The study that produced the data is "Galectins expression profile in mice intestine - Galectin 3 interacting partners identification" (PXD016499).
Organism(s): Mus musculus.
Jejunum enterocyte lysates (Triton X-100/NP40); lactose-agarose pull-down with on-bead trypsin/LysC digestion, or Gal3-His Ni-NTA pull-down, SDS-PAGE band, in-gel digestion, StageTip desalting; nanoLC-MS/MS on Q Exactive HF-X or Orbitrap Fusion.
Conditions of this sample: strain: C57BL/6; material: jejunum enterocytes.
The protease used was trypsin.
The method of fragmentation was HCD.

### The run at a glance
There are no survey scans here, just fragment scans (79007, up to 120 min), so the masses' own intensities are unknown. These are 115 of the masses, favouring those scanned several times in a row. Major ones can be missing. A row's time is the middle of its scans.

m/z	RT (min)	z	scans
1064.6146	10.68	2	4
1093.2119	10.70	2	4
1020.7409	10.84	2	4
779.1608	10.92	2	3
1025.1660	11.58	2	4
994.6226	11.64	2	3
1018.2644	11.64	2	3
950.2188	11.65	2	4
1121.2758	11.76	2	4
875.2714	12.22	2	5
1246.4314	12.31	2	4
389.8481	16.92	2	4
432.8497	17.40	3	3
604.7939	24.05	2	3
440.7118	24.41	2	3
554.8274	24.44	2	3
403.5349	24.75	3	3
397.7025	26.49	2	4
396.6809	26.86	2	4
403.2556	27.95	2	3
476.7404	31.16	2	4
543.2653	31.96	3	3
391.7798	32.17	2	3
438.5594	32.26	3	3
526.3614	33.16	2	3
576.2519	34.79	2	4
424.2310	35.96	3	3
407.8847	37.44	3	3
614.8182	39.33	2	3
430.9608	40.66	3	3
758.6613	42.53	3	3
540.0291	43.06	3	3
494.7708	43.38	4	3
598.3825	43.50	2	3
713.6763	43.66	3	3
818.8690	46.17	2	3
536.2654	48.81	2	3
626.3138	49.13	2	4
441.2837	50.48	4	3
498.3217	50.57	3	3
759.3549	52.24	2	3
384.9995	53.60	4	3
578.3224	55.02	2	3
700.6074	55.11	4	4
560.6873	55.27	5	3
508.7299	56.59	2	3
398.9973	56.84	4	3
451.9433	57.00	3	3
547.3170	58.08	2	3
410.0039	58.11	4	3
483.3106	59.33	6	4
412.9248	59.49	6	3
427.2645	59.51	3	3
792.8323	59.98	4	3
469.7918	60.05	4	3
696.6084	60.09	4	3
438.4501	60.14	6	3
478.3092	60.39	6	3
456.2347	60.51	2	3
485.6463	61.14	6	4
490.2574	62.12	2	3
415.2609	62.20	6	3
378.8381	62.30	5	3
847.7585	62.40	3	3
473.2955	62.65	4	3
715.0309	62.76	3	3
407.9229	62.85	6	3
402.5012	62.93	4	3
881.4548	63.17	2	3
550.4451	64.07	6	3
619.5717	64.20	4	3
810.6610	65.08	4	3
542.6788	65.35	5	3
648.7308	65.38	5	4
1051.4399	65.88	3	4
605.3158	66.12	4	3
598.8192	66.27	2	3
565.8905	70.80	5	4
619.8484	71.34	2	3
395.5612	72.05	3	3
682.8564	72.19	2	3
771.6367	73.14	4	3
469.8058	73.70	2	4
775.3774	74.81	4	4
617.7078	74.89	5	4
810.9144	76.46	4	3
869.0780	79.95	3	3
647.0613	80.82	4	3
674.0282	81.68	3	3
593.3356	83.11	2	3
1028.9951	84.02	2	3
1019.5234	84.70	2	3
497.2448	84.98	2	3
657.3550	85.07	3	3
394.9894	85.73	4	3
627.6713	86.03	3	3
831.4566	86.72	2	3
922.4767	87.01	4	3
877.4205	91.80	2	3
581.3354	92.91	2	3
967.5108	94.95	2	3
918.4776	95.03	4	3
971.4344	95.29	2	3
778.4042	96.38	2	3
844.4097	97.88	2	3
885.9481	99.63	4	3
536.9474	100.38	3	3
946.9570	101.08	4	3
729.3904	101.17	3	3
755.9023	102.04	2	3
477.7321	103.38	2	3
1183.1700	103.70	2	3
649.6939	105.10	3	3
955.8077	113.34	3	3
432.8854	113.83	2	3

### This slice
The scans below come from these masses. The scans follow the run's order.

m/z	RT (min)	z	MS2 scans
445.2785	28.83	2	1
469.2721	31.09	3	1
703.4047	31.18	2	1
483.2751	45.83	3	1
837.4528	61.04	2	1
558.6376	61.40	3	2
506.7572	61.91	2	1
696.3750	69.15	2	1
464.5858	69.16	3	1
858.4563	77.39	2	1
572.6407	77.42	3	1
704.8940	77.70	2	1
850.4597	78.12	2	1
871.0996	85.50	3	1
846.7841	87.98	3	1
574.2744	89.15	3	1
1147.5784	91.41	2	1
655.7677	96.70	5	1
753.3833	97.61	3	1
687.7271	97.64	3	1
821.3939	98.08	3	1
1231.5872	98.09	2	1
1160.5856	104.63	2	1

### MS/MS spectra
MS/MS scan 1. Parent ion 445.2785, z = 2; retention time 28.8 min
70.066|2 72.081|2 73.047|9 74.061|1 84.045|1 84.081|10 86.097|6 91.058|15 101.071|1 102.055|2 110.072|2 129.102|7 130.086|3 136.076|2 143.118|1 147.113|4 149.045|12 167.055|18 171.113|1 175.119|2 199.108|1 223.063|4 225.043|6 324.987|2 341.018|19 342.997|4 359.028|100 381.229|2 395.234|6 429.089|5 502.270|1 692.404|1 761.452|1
Matched peaks: y1 +K 147.113; y6 761.452; y6²⁺ 381.229; y1-H2O 129.102; y1-NH3 130.086; imm P 70.066; imm Q-NH3 84.045; imm K-NH3 84.081; imm L/I 86.097; imm Q 101.071; imm Y 136.076
Proposed sequence: KPYIQLK (medium, 75%) / KPFELKK (very low, 15%)
The evidence is split between these peptides.

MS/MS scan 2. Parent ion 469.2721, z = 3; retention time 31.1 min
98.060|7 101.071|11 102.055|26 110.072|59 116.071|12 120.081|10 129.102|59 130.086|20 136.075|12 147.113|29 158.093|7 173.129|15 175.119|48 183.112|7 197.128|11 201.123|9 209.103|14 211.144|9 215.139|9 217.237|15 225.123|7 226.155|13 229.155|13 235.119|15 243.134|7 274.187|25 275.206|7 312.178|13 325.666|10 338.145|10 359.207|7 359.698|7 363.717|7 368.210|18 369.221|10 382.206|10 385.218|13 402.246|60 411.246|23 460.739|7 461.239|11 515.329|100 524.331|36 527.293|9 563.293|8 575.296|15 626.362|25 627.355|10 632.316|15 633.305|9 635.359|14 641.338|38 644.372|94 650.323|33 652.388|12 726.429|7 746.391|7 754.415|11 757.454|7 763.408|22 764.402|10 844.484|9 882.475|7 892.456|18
Matched peaks: y1 +R 175.119; y2 +H 312.178; y3 +V 411.246; y4 +L 524.331; y5 +Q 652.388; b4 527.293; b5 +N 641.338; b6 +L 754.415; b7 +Q 882.475; y1-NH3 158.093; y5-NH3 635.359; a6 726.429; imm Q 101.071; imm E 102.055; imm H 110.072
Proposed sequence: LRQENLQLVHR (high, 99%)
Probably mixed in: KPHAESLELQVR, charge 3, m/z 469.60; its peaks: b2 226.155; y2 274.187; y3 402.246; y4 515.329; b5 563.293; y5 644.372; b6 650.323; y6 757.454; b7 763.408; y7 844.484; b8 892.456

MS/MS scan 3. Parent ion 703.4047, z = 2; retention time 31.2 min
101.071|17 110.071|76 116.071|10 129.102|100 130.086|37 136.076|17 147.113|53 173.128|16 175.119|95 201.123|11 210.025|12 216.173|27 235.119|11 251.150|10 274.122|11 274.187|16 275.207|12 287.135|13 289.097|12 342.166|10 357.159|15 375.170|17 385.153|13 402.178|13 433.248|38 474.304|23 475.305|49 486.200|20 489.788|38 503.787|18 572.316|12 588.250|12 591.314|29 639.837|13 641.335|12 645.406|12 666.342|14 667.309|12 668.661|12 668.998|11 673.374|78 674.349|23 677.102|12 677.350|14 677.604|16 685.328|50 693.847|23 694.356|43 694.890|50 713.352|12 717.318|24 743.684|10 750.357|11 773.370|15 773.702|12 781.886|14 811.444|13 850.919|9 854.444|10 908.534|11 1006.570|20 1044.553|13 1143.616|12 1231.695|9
Matched peaks: y1 +R 175.119; b5 641.335; b10 1231.695; precursor-NH3²⁺ 694.890; imm Q 101.071; imm H 110.071
Proposed sequence: LRQENLQLVHR (low, 40%) / another sequence or form (low, 60%)

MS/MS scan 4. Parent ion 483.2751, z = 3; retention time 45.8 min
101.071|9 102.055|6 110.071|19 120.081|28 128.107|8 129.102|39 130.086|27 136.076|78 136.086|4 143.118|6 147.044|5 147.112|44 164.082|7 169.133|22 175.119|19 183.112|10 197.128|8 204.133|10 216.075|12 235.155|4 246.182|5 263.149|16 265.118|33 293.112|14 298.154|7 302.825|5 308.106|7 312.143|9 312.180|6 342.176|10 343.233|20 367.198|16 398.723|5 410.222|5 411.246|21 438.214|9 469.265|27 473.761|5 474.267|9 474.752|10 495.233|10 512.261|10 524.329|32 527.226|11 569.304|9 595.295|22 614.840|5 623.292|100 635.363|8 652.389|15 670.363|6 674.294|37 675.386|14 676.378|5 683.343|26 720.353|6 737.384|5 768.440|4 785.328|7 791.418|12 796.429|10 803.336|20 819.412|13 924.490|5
Matched peaks: y1 +R 175.119; y2 +H 312.180; y3 +V 411.246; y4 +L 524.329; y5 +Q 652.389; b4 569.304; b5 +N 683.343; b5²⁺ 342.176; b6 +L 796.429; b6²⁺ 398.723; b7 +Q 924.490; y5-NH3 635.363; a1 128.107; a6 768.440; imm Q 101.071; imm E 102.055; imm H 110.071
Proposed sequence: [+42.0106]-LRQENLQLVHR (low, 45%) / another sequence or form (low, 55%)

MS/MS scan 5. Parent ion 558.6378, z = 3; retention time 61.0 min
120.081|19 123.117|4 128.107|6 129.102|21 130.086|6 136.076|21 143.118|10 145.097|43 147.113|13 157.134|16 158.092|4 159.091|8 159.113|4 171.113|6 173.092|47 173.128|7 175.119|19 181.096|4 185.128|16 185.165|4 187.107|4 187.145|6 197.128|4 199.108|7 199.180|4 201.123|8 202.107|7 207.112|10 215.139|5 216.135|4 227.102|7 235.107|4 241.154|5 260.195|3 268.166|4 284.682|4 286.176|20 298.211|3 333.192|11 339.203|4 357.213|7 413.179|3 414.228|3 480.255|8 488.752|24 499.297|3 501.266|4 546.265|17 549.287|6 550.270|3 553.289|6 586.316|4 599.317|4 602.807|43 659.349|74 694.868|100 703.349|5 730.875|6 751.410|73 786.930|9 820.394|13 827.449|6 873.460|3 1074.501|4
Matched peaks: y1 +R 175.119; y4 +YAA 480.255; y7 +PNE 820.394; y8²⁺ +R 488.752; y9²⁺ +D 546.265; y10²⁺ +L 602.807; y11²⁺ +L 659.349; y12²⁺ +A 694.868; y13²⁺ +L 751.410; y14²⁺ +A 786.930; b2 +TA 173.092; b3 +L 286.176; b4 +A 357.213; y1-NH3 158.092; y9-NH3 1074.501; b3-H2O 268.166; b4-H2O 339.203; a2 145.097; int(AL-CO) 157.134; int(AL) 185.128; int(YA-CO) 207.112; int(YA) 235.107; int(LAL) 298.211; imm Y 136.076
Proposed sequence: TALALLDRPNEYAAR (high, 99%)

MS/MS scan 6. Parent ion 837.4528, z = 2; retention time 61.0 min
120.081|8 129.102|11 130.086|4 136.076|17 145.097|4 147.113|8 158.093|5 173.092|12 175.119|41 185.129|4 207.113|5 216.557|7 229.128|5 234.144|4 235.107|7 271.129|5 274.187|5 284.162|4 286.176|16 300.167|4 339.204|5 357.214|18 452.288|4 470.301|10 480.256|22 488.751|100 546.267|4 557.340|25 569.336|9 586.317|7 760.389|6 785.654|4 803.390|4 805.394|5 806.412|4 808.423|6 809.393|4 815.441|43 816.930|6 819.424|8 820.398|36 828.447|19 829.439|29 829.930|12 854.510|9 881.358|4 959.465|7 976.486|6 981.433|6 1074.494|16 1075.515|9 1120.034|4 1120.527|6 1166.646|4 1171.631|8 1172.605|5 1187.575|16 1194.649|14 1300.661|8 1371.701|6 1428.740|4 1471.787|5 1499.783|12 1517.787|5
The same neutral mass as scan 5, in a different charge state and at about the same time. Recurring here: that scan's b2, b3, b4, y1, y4, y7, y8²⁺ and y9²⁺.
Matched peaks: y1 +R 175.119; y4 +YAA 480.256; y7 +PNE 820.398; y8 +R 976.486; y8²⁺ 488.751; y9²⁺ +D 546.267; b2 +TA 173.092; b3 +L 286.176; b4 +A 357.214; b5 +L 470.301; b8 +LDR 854.510; b11 +PNE 1194.649; b13 +YA 1428.740; b14 +A 1499.783; y1-NH3 158.093; y2-NH3 229.128; y3-NH3 300.167; y8-NH3 959.465; y9-NH3 1074.494; y10-NH3 1187.575; y11-NH3 1300.661; y12-NH3 1371.701; b4-H2O 339.204; b5-H2O 452.288; a2 145.097; a11 1166.646; a14 1471.787; precursor-H2O²⁺ 828.447; int(AL) 185.129; int(YA-CO) 207.113; int(YA) 235.107; imm Y 136.076
Proposed sequence: TALALLDRPNEYAAR (high, 99%)

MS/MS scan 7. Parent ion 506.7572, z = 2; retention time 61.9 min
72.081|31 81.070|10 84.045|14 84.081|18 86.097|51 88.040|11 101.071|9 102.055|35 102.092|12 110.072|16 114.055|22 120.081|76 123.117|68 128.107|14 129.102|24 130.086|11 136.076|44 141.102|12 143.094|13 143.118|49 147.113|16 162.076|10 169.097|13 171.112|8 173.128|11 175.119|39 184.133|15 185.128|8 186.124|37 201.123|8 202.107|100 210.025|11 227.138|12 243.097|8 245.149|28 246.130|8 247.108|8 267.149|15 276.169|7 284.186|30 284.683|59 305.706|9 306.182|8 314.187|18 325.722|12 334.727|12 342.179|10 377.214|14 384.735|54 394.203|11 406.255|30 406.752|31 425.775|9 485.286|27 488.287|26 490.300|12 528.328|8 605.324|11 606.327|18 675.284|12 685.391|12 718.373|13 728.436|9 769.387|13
Matched peaks: y1 +R 175.119; y4 +LEA 488.287; y6 +TE 718.373; a2 267.149; imm E-H2O 84.045; imm L/I 86.097; imm E 102.055; imm F 120.081
Proposed sequence: FFTELEAR (fairly high, 90%)

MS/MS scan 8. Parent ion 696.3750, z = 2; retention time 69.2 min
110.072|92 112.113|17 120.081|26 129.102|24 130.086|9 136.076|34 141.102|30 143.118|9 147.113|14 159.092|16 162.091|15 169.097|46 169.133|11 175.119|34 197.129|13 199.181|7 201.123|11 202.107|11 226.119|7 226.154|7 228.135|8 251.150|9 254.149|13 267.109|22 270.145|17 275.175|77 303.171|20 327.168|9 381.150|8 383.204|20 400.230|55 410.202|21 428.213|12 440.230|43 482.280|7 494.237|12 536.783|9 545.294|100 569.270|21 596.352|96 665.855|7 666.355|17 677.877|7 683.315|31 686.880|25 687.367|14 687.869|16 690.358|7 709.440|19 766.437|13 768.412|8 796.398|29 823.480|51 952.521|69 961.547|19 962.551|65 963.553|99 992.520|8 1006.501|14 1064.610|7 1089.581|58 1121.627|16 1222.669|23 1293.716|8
Matched peaks: y1 +R 175.119; y3 +PQ 400.230; y5 +PV 596.352; y6 +L 709.440; y7 +N 823.480; y8 +E 952.521; b2 +[+26.0157]-YL 303.171; b3 +H 440.230; b4 +E 569.270; b5 +N 683.315; b6 +L 796.398; b8 +PV 992.520; b9 +P 1089.581; b9²⁺ 545.294; y3-NH3 383.204; b9-NH3²⁺ 536.783; a1 162.091; a2 275.175; precursor-H2O²⁺ 687.367; precursor-NH3²⁺ 687.869; int(PV-CO) 169.133; int(PV) 197.129; int(PQ) 226.119; int(NL) 228.135; int(LH) 251.150; int(HE) 267.109; int(HEN) 381.150; int(LHEN) 494.237; imm H 110.072; imm Y 136.076
Proposed sequence: [+26.0157]-YLHENLPVPQR (fairly high, 85%) / another sequence or form (very low, 15%)

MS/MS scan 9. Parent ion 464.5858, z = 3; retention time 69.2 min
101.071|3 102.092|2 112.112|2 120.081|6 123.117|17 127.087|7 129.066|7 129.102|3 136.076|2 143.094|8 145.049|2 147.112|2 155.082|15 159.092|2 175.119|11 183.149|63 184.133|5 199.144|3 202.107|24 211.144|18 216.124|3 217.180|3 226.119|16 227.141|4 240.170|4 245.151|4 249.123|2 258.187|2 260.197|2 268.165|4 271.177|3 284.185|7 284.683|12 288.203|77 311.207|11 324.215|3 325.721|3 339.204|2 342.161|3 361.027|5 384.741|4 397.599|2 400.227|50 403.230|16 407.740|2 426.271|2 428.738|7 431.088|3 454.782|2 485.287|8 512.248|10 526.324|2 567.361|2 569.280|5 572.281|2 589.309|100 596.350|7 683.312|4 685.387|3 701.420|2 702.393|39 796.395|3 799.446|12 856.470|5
Matched peaks: y1 +R 175.119; y3 +PQ 400.227; y5 +PV 596.350; b4 569.280; b5 +N 683.312; b5²⁺ 342.161; b6 +L 796.395; imm Q 101.071; imm Y 136.076
Proposed sequence: [+26.0157]-YLHENLPVPQR (very low, 25%) / another sequence or form (medium, 75%)

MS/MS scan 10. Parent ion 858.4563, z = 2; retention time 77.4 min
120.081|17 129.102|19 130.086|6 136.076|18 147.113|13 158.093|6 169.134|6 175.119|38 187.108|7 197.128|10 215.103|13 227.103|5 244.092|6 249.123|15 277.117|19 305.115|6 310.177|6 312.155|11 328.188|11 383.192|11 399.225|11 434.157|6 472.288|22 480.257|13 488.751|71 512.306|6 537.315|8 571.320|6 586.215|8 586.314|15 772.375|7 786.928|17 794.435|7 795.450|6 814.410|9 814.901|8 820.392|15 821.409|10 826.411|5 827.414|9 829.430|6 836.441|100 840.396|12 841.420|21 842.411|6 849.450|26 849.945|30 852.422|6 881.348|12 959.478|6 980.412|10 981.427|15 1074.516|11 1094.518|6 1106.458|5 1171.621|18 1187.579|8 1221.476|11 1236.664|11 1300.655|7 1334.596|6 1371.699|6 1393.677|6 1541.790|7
Against scan 5, the neutral mass is about 42.01 Da heavier. Shared peaks include scan 5's y1, y4, y7, y8²⁺ and y14²⁺. Shifted by that mass: that scan's b2 to 215.103, b3 to 328.188, b4 to 399.225.
Matched peaks: y1 +R 175.119; y4 +YAA 480.257; y7 +PNE 820.392; y8²⁺ +R 488.751; y14²⁺ 786.928; b2 +[+42.0106]-TA 215.103; b3 +L 328.188; b4 +A 399.225; b5 +L 512.306; b11 1236.664; b14 +YAA 1541.790; y1-NH3 158.093; y8-NH3 959.478; y10-NH3 1187.579; y11-NH3 1300.655; y12-NH3 1371.699; b3-H2O 310.177; a2 187.108; precursor-H2O²⁺ 849.450; precursor-NH3²⁺ 849.945; int(NE) 244.092; imm Y 136.076
Proposed sequence: [+42.0106]-TALALLDRPNEYAAR (medium, 75%) / another sequence or form (very low, 25%)

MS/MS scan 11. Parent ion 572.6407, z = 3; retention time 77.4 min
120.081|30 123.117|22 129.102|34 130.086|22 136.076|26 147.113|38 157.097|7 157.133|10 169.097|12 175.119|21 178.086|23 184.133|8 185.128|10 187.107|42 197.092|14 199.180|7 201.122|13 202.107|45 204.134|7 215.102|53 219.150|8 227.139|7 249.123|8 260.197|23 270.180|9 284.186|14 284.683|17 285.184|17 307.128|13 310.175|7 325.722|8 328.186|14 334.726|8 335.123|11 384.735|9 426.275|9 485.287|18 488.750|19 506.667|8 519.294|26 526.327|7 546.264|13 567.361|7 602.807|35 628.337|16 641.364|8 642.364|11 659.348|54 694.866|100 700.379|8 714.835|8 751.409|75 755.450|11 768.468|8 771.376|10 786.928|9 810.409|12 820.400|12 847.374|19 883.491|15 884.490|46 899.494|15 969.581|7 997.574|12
Relative to scan 5, the neutral mass is about 42.01 Da heavier. Shared peaks include that scan's y7, y8²⁺, y9²⁺, y10²⁺, y11²⁺, y12²⁺, y13²⁺ and y14²⁺. Shifted by that mass: that scan's b2 to 215.102, b3 to 328.186.
Matched peaks: y1 +R 175.119; y7 820.400; y8²⁺ +R 488.750; y9²⁺ +D 546.264; y10²⁺ +L 602.807; y11²⁺ +L 659.348; y12²⁺ +A 694.866; y13²⁺ +L 751.409; y14²⁺ +A 786.928; b2 +[+42.0106]-TA 215.102; b3 +L 328.186; b2-H2O 197.092; b3-H2O 310.175; a2 187.107; int(AL-CO) 157.133; int(AL) 185.128; imm Y 136.076
Proposed sequence: [+42.0106]-TALALLDRPNEYAAR (low, 50%) / another sequence or form (low, 50%)

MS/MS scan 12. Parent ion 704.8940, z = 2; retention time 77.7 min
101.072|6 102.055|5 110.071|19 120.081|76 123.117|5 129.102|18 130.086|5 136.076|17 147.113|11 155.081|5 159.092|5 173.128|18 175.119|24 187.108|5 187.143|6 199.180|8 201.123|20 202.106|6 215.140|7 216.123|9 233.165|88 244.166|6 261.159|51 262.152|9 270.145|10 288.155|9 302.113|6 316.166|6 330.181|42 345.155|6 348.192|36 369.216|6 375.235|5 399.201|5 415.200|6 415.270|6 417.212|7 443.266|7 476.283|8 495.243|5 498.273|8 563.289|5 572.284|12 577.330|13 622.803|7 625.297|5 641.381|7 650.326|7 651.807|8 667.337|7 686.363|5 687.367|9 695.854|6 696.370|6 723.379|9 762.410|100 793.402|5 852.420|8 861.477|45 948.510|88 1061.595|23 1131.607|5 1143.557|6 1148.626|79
Matched peaks: y1 +R 175.119; y2 +S 262.152; y3 +L 375.235; y4 +T 476.283; y5 +T 577.330; y7 +GQ 762.410; y8 +V 861.477; y9 +S 948.510; y10 +L 1061.595; y11 +S 1148.626; b2 +FL 261.159; b3 +S 348.192; y11-NH3 1131.607; b3-H2O 330.181; b4-H2O 443.266; a2 233.165; int(LS-CO) 173.128; int(SV) 187.108; int(TL-CO) 187.143; int(LS) 201.123; int(TL) 215.140; int(SLS-H2O) 270.145; int(SLS) 288.155; imm Q 101.072; imm F 120.081
Proposed sequence: FLSLSVGQTTLSR (high, 99%)
Probably mixed in: IPGM[+15.9949]LIIDTPGHESFSNLR, charge 3, m/z 705.03; its peaks: b4 415.200; y6 723.379; y7 852.420; y10 1143.557

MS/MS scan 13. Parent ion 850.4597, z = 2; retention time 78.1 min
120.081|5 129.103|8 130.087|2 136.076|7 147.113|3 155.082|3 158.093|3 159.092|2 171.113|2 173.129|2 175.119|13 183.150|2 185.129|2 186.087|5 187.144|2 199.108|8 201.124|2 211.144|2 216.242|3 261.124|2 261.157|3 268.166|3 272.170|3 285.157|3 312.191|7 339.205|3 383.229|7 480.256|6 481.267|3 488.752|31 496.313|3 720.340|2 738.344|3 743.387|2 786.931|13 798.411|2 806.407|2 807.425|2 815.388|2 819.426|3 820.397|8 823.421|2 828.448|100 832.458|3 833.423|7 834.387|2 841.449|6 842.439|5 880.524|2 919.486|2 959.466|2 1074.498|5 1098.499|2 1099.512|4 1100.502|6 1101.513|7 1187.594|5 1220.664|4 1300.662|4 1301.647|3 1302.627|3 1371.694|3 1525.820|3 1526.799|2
Against scan 5, the neutral mass is about 26.01 Da heavier. Recurring here: that scan's y1, y4, y7, y8²⁺ and y14²⁺. Shifted by that mass: that scan's b2 to 199.108, b3 to 312.191, b4 to 383.229.
Matched peaks: y1 +R 175.119; y4 +YAA 480.256; y7 +PNE 820.397; y8²⁺ +R 488.752; y14²⁺ 786.931; b2 +[+26.0157]-TA 199.108; b3 +L 312.191; b4 +A 383.229; b5 +L 496.313; b8 +LDR 880.524; b11 +PNE 1220.664; y1-NH3 158.093; y8-NH3 959.466; y9-NH3 1074.498; y11-NH3 1300.662; y12-NH3 1371.694; a2 171.113; precursor-H2O²⁺ 841.449; imm Y 136.076
Proposed sequence: [+26.0157]-TALALLDRPNEYAAR (fairly high, 90%)

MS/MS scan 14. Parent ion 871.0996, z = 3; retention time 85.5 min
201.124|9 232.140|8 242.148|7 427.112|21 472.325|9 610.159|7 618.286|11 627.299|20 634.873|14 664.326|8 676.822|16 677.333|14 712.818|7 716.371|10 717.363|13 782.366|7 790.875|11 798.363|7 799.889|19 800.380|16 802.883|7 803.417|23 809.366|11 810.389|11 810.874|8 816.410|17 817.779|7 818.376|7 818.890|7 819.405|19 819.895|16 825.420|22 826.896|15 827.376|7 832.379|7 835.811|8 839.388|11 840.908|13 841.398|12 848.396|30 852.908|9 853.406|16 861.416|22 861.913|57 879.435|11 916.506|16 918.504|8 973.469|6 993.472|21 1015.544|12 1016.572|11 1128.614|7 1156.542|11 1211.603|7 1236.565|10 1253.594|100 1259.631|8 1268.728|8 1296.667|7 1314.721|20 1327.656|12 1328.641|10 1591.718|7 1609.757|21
Matched peaks: y2 +GR 232.140; y6 716.371; y7 +Y 879.435; y8 +N 993.472; y9 +Y 1156.542; y10 +P 1253.594; y10²⁺ 627.299; y11²⁺ +V 676.822; y14²⁺ +TGQ 819.895; b2 +SI 201.124; b13 1259.631; y7-H2O 861.416; y10-NH3 1236.565; y10-H2O²⁺ 618.286
Proposed sequence: SISGPLSPAYTGQVPYNYNQLEGR (fairly high, 90%)

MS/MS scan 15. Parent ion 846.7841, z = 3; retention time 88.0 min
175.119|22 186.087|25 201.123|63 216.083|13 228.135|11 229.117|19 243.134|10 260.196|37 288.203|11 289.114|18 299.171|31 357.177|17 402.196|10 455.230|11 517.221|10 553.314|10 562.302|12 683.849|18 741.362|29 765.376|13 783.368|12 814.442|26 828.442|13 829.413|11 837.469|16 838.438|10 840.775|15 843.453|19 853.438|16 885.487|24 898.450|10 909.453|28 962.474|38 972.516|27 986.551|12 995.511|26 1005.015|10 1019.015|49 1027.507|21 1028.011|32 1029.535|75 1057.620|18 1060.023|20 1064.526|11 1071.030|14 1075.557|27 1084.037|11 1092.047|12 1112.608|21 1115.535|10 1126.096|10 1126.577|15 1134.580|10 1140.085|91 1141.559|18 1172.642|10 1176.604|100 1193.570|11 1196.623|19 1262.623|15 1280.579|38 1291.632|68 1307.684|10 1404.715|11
Matched peaks: -
Proposed sequence: unknown

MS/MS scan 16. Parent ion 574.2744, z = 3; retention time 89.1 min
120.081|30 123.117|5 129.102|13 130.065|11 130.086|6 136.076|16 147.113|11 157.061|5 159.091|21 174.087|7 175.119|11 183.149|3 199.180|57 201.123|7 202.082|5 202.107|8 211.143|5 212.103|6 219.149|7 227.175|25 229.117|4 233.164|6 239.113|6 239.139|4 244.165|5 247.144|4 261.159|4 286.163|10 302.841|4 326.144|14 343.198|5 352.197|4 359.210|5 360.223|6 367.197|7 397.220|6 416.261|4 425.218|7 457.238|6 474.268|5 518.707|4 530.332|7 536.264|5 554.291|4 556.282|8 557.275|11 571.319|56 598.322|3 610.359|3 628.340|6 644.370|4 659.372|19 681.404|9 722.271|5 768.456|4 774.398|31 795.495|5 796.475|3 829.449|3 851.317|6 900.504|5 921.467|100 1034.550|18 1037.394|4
Matched peaks: y1 +K 147.113; y3 +NV 360.223; y4 +N 474.268; y5 +P 571.319; y5²⁺ 286.163; y13³⁺ 536.264; b2 +NS 202.082; y1-H2O 129.102; y1-NH3 130.086; y3-NH3 343.198; y4-NH3 457.238; y5-NH3 554.291; a2 174.087; int(PNN) 326.144; int(WIP) 397.220; imm F 120.081; imm W 159.091
Proposed sequence: NSNC[+57.0215]FVEWIPNNVK (fairly high, 90%)

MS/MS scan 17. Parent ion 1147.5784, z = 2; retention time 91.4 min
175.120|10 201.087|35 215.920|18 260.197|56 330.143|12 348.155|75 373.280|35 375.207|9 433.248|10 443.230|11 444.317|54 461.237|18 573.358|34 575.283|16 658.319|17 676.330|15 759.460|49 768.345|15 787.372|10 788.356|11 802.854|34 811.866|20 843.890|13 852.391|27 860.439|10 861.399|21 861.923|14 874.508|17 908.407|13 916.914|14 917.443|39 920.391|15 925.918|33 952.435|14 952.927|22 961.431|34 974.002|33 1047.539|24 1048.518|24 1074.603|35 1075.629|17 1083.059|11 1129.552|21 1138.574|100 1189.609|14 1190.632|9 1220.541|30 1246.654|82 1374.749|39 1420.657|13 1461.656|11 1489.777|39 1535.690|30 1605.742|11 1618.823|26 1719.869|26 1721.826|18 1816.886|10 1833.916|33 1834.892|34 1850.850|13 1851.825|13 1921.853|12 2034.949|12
Matched peaks: y2 +IK 260.197; y3 +L 373.280; y4 +A 444.317; y5 +E 573.358; y7 +SV 759.460; y10 +SLD 1074.603; y11 +D 1189.609; y12 +G 1246.654; y13 +K 1374.749; y14 +D 1489.777; y15 +E 1618.823; y16 +T 1719.869; y16²⁺ 860.439; y17 +N 1833.916; y17²⁺ 917.443; y18²⁺ +L 974.002; y19²⁺ +F 1047.539; y20²⁺ +A 1083.059; b2 +EA 201.087; b3 +F 348.155; b4 +L 461.237; b5 +N 575.283; b6 +T 676.330; b8 +ED 920.391; b11 +KGD 1220.541; b13 +SL 1420.657; b14 +D 1535.690; b14²⁺ 768.345; b15²⁺ +S 811.866; b16²⁺ +V 861.399; b17 +E 1850.850; b17²⁺ 925.918; b18 +A 1921.853; b18²⁺ 961.431; b19 +L 2034.949; y17-NH3 1816.886; b3-H2O 330.143; b4-H2O 443.230; b6-H2O 658.319; b7-H2O 787.372; b7-NH3 788.356; b15-H2O²⁺ 802.854; b16-H2O²⁺ 852.391; b17-H2O²⁺ 916.914; b18-H2O²⁺ 952.435; b18-NH3²⁺ 952.927; a4 433.248; precursor-H2O²⁺ 1138.574
Proposed sequence: EAFLNTEDKGDSLDSVEALIK (high, 99%)

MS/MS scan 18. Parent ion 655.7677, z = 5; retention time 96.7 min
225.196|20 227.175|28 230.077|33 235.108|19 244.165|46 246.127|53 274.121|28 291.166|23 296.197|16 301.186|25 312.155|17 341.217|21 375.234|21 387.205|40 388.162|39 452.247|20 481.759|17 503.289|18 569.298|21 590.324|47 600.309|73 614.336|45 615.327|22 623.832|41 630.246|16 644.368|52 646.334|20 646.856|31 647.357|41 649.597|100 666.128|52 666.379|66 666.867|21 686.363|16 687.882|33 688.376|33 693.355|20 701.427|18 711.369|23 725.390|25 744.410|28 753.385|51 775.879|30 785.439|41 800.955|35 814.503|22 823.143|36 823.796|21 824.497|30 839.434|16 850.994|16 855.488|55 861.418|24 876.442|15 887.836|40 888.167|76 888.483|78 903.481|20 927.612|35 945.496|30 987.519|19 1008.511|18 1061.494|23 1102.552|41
Matched peaks: y3 +GSK 291.166; y8 824.497; y12²⁺ 644.368; y13²⁺ +S 687.882; y14²⁺ +L 744.410; y15²⁺ +L 800.955; y21³⁺ 785.439; y22³⁺ +L 823.143; y23³⁺ +P 855.488; y24³⁺ +P 887.836; b2 +LL 227.175; b3 +C[+57.0215] 387.205; b5 +IN 614.336; int(QVL) 341.217; int(LFEI) 503.289; y24³⁺ isotope 888.167
Proposed sequence: LLC[+57.0215]INPPLFEIHQVLLSPTQHHVALIGSK (fairly high, 90%)

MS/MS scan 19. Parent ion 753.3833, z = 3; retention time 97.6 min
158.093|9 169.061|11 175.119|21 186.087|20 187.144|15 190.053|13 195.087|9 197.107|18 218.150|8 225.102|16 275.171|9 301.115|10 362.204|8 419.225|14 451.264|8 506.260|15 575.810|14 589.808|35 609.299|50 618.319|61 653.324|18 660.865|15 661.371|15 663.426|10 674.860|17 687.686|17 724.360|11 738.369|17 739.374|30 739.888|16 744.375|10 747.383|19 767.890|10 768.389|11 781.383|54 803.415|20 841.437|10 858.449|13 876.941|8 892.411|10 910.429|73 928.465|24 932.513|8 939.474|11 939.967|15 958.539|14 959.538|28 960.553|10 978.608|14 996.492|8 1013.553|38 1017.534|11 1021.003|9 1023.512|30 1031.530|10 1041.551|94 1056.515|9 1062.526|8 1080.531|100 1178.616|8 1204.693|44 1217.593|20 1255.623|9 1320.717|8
Matched peaks: -
Proposed sequence: unknown

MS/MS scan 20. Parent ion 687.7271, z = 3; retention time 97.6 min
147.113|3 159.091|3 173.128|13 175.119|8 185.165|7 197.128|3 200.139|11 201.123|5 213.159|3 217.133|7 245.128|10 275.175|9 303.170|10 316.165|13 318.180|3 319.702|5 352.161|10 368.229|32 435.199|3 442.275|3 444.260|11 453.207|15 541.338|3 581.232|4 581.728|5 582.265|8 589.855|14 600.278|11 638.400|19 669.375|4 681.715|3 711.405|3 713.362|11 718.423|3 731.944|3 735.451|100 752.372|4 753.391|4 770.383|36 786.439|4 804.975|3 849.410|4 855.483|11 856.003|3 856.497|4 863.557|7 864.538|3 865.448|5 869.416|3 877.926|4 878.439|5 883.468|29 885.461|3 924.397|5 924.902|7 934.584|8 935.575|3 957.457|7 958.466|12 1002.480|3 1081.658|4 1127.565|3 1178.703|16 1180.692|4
Matched peaks: y1 +R 175.119; y4 +GPL 442.275; y5 +V 541.338; y6 +P 638.400; y6²⁺ 319.702; y7 +P 735.451; y7²⁺ 368.229; y8 +K 863.557; y9 +A 934.584; y10 +F 1081.658; y11 +P 1178.703; y11²⁺ 589.855; y15²⁺ 804.975; y7-NH3 718.423; int(PFA) 316.165; int(FLG) 318.180; int(PFAK) 444.260
Proposed sequence: AGAHNFLGIPFAKPPVGPLR via the M+2 peak (high, 99%)

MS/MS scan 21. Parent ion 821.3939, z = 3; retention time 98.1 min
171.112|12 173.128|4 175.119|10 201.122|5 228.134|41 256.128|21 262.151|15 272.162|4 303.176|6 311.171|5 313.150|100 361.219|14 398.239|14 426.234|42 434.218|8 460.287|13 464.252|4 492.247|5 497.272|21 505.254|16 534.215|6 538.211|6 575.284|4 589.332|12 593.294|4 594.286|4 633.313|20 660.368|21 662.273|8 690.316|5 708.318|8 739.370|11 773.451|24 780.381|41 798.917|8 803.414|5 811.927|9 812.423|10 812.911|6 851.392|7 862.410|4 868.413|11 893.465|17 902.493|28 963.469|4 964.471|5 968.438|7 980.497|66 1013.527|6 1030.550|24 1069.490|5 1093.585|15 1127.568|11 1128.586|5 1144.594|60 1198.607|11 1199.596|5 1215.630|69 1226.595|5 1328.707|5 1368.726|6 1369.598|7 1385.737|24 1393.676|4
Matched peaks: y1 +R 175.119; y2 +Q 303.176; y3 +M 434.218; y4 +A 505.254; y5 +Q 633.313; y6 +F 780.381; y7 +L 893.465; y8 +S 980.497; y9 +I 1093.585; y12 +GDQ 1393.676; b2 +AV 171.112; b3 +T 272.162; b5 +GY 492.247; b6 +T 593.294; b7 +D 708.318; b9 +PY 968.438; b10 +T 1069.490; b13 +GDQ 1369.598; y8-NH3 963.469; b4-H2O 311.171; b6-H2O 575.284; b7-H2O 690.316; a5 464.252; int(PYTGD) 534.215; int(PYTGDQ) 662.273; y8-NH3 isotope 964.471
Proposed sequence: AVTGYTDPYTGDQISLFQAMQR (high, 99%)

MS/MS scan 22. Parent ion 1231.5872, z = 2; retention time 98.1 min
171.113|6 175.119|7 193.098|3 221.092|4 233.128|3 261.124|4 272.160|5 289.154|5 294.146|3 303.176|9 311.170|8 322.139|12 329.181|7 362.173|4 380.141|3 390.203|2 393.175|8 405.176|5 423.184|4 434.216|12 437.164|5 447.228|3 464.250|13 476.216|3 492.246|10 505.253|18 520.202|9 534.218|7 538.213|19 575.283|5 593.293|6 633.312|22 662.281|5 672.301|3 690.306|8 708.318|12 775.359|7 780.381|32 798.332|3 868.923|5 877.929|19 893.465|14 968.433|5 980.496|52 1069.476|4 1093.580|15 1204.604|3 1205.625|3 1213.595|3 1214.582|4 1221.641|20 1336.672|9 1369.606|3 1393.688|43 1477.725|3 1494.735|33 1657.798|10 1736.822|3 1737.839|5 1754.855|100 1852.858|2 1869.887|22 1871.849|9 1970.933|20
The same neutral mass as scan 21, in a different charge state and at about the same time. Recurring here: that scan's y3, y4, y5, y6, y7, y8, y9 and y12.
Matched peaks: y1 +R 175.119; y2 +Q 303.176; y3 +M 434.216; y4 +A 505.253; y5 +Q 633.312; y6 +F 780.381; y7 +L 893.465; y8 +S 980.496; y9 +I 1093.580; y10 +Q 1221.641; y11 +D 1336.672; y12 +G 1393.688; y13 +T 1494.735; y14 +Y 1657.798; y15 +P 1754.855; y15²⁺ 877.929; y16 +D 1869.887; y17 +T 1970.933; b2 +AV 171.113; b3 +T 272.160; b4 +G 329.181; b5 +Y 492.246; b6 +T 593.293; b7 +D 708.318; b9 +PY 968.433; b10 +T 1069.476; y10-NH3 1204.604; y15-NH3 1737.839; y15-H2O²⁺ 868.923; y16-NH3 1852.858; b4-H2O 311.170; b6-H2O 575.283; b7-H2O 690.306; a5 464.250; int(GY-CO) 193.098; int(GY) 221.092; int(PY-CO) 233.128; int(PY) 261.124; int(TGY) 322.139; int(PYT) 362.173; int(YTD) 380.141; int(TGYT) 423.184; int(GYTD) 437.164; int(PYTGD) 534.218; int(PYTGDQ) 662.281
Proposed sequence: AVTGYTDPYTGDQISLFQAMQR (high, 99%)

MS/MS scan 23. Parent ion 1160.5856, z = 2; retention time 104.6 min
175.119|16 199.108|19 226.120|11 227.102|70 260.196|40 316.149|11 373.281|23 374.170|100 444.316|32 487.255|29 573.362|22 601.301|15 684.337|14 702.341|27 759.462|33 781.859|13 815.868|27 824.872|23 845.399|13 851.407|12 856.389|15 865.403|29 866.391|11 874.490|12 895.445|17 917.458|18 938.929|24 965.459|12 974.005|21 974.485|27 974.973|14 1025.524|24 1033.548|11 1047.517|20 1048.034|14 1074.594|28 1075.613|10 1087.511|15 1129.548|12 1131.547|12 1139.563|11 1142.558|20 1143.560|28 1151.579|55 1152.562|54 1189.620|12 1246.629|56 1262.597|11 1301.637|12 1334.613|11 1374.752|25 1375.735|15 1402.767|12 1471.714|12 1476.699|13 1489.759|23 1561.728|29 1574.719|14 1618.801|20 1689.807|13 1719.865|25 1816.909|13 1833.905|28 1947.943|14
Against scan 17, the neutral mass is about 26.01 Da heavier. The peaks in common include scan 17's y13, y14, y15, y16, y17, y17²⁺, y18²⁺ and y19²⁺. Shifted by that mass: scan 17's b2 to 227.102, b3 to 374.170, b4 to 487.255, b5 to 601.301, b6 to 702.341.
Matched peaks: y2 +IK 260.196; y3 +L 373.281; y4 +A 444.316; y5 +E 573.362; y7 +SV 759.462; y8 +D 874.490; y10 +SL 1074.594; y11 +D 1189.620; y12 +G 1246.629; y13 +K 1374.752; y14 +D 1489.759; y15 +E 1618.801; y16 +T 1719.865; y17 +N 1833.905; y17²⁺ 917.458; y18²⁺ +L 974.005; y19²⁺ +F 1047.517; b2 +[+26.0157]-EA 227.102; b3 +F 374.170; b4 +L 487.255; b5 +N 601.301; b6 +T 702.341; b10 1131.547; b14 1561.728; b15²⁺ +S 824.872; b17²⁺ +VE 938.929; b20²⁺ +ALI 1087.511; y17-NH3 1816.909; b6-H2O 684.337; b15-H2O²⁺ 815.868; b16-H2O²⁺ 865.403; a2 199.108; precursor-H2O²⁺ 1151.579; int(DSL) 316.149
Proposed sequence: [+26.0157]-EAFLNTEDKGDSLDSVEALIK (fairly high, 90%)

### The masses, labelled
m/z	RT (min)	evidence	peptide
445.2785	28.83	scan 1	KPYIQLK (uncertain)
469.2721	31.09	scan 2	LRQENLQLVHR
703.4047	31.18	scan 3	LRQENLQLVHR (only a guess)
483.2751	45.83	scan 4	[+42.0106]-LRQENLQLVHR (only a guess)
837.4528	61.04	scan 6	TALALLDRPNEYAAR
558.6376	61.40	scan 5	TALALLDRPNEYAAR
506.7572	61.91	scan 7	FFTELEAR
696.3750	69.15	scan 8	[+26.0157]-YLHENLPVPQR
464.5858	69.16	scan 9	[+26.0157]-YLHENLPVPQR (only a guess)
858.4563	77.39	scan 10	[+42.0106]-TALALLDRPNEYAAR (uncertain)
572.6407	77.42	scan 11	[+42.0106]-TALALLDRPNEYAAR (uncertain)
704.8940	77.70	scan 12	FLSLSVGQTTLSR
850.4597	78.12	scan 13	[+26.0157]-TALALLDRPNEYAAR
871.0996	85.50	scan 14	SISGPLSPAYTGQVPYNYNQLEGR
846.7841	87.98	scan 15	no label
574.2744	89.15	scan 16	NSNC[+57.0215]FVEWIPNNVK
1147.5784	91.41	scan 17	EAFLNTEDKGDSLDSVEALIK
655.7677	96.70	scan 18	LLC[+57.0215]INPPLFEIHQVLLSPTQHHVALIGSK
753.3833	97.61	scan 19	no label
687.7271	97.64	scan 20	AGAHNFLGIPFAKPPVGPLR via the M+2 peak
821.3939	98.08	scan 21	AVTGYTDPYTGDQISLFQAMQR
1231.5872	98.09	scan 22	AVTGYTDPYTGDQISLFQAMQR
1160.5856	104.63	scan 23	[+26.0157]-EAFLNTEDKGDSLDSVEALIK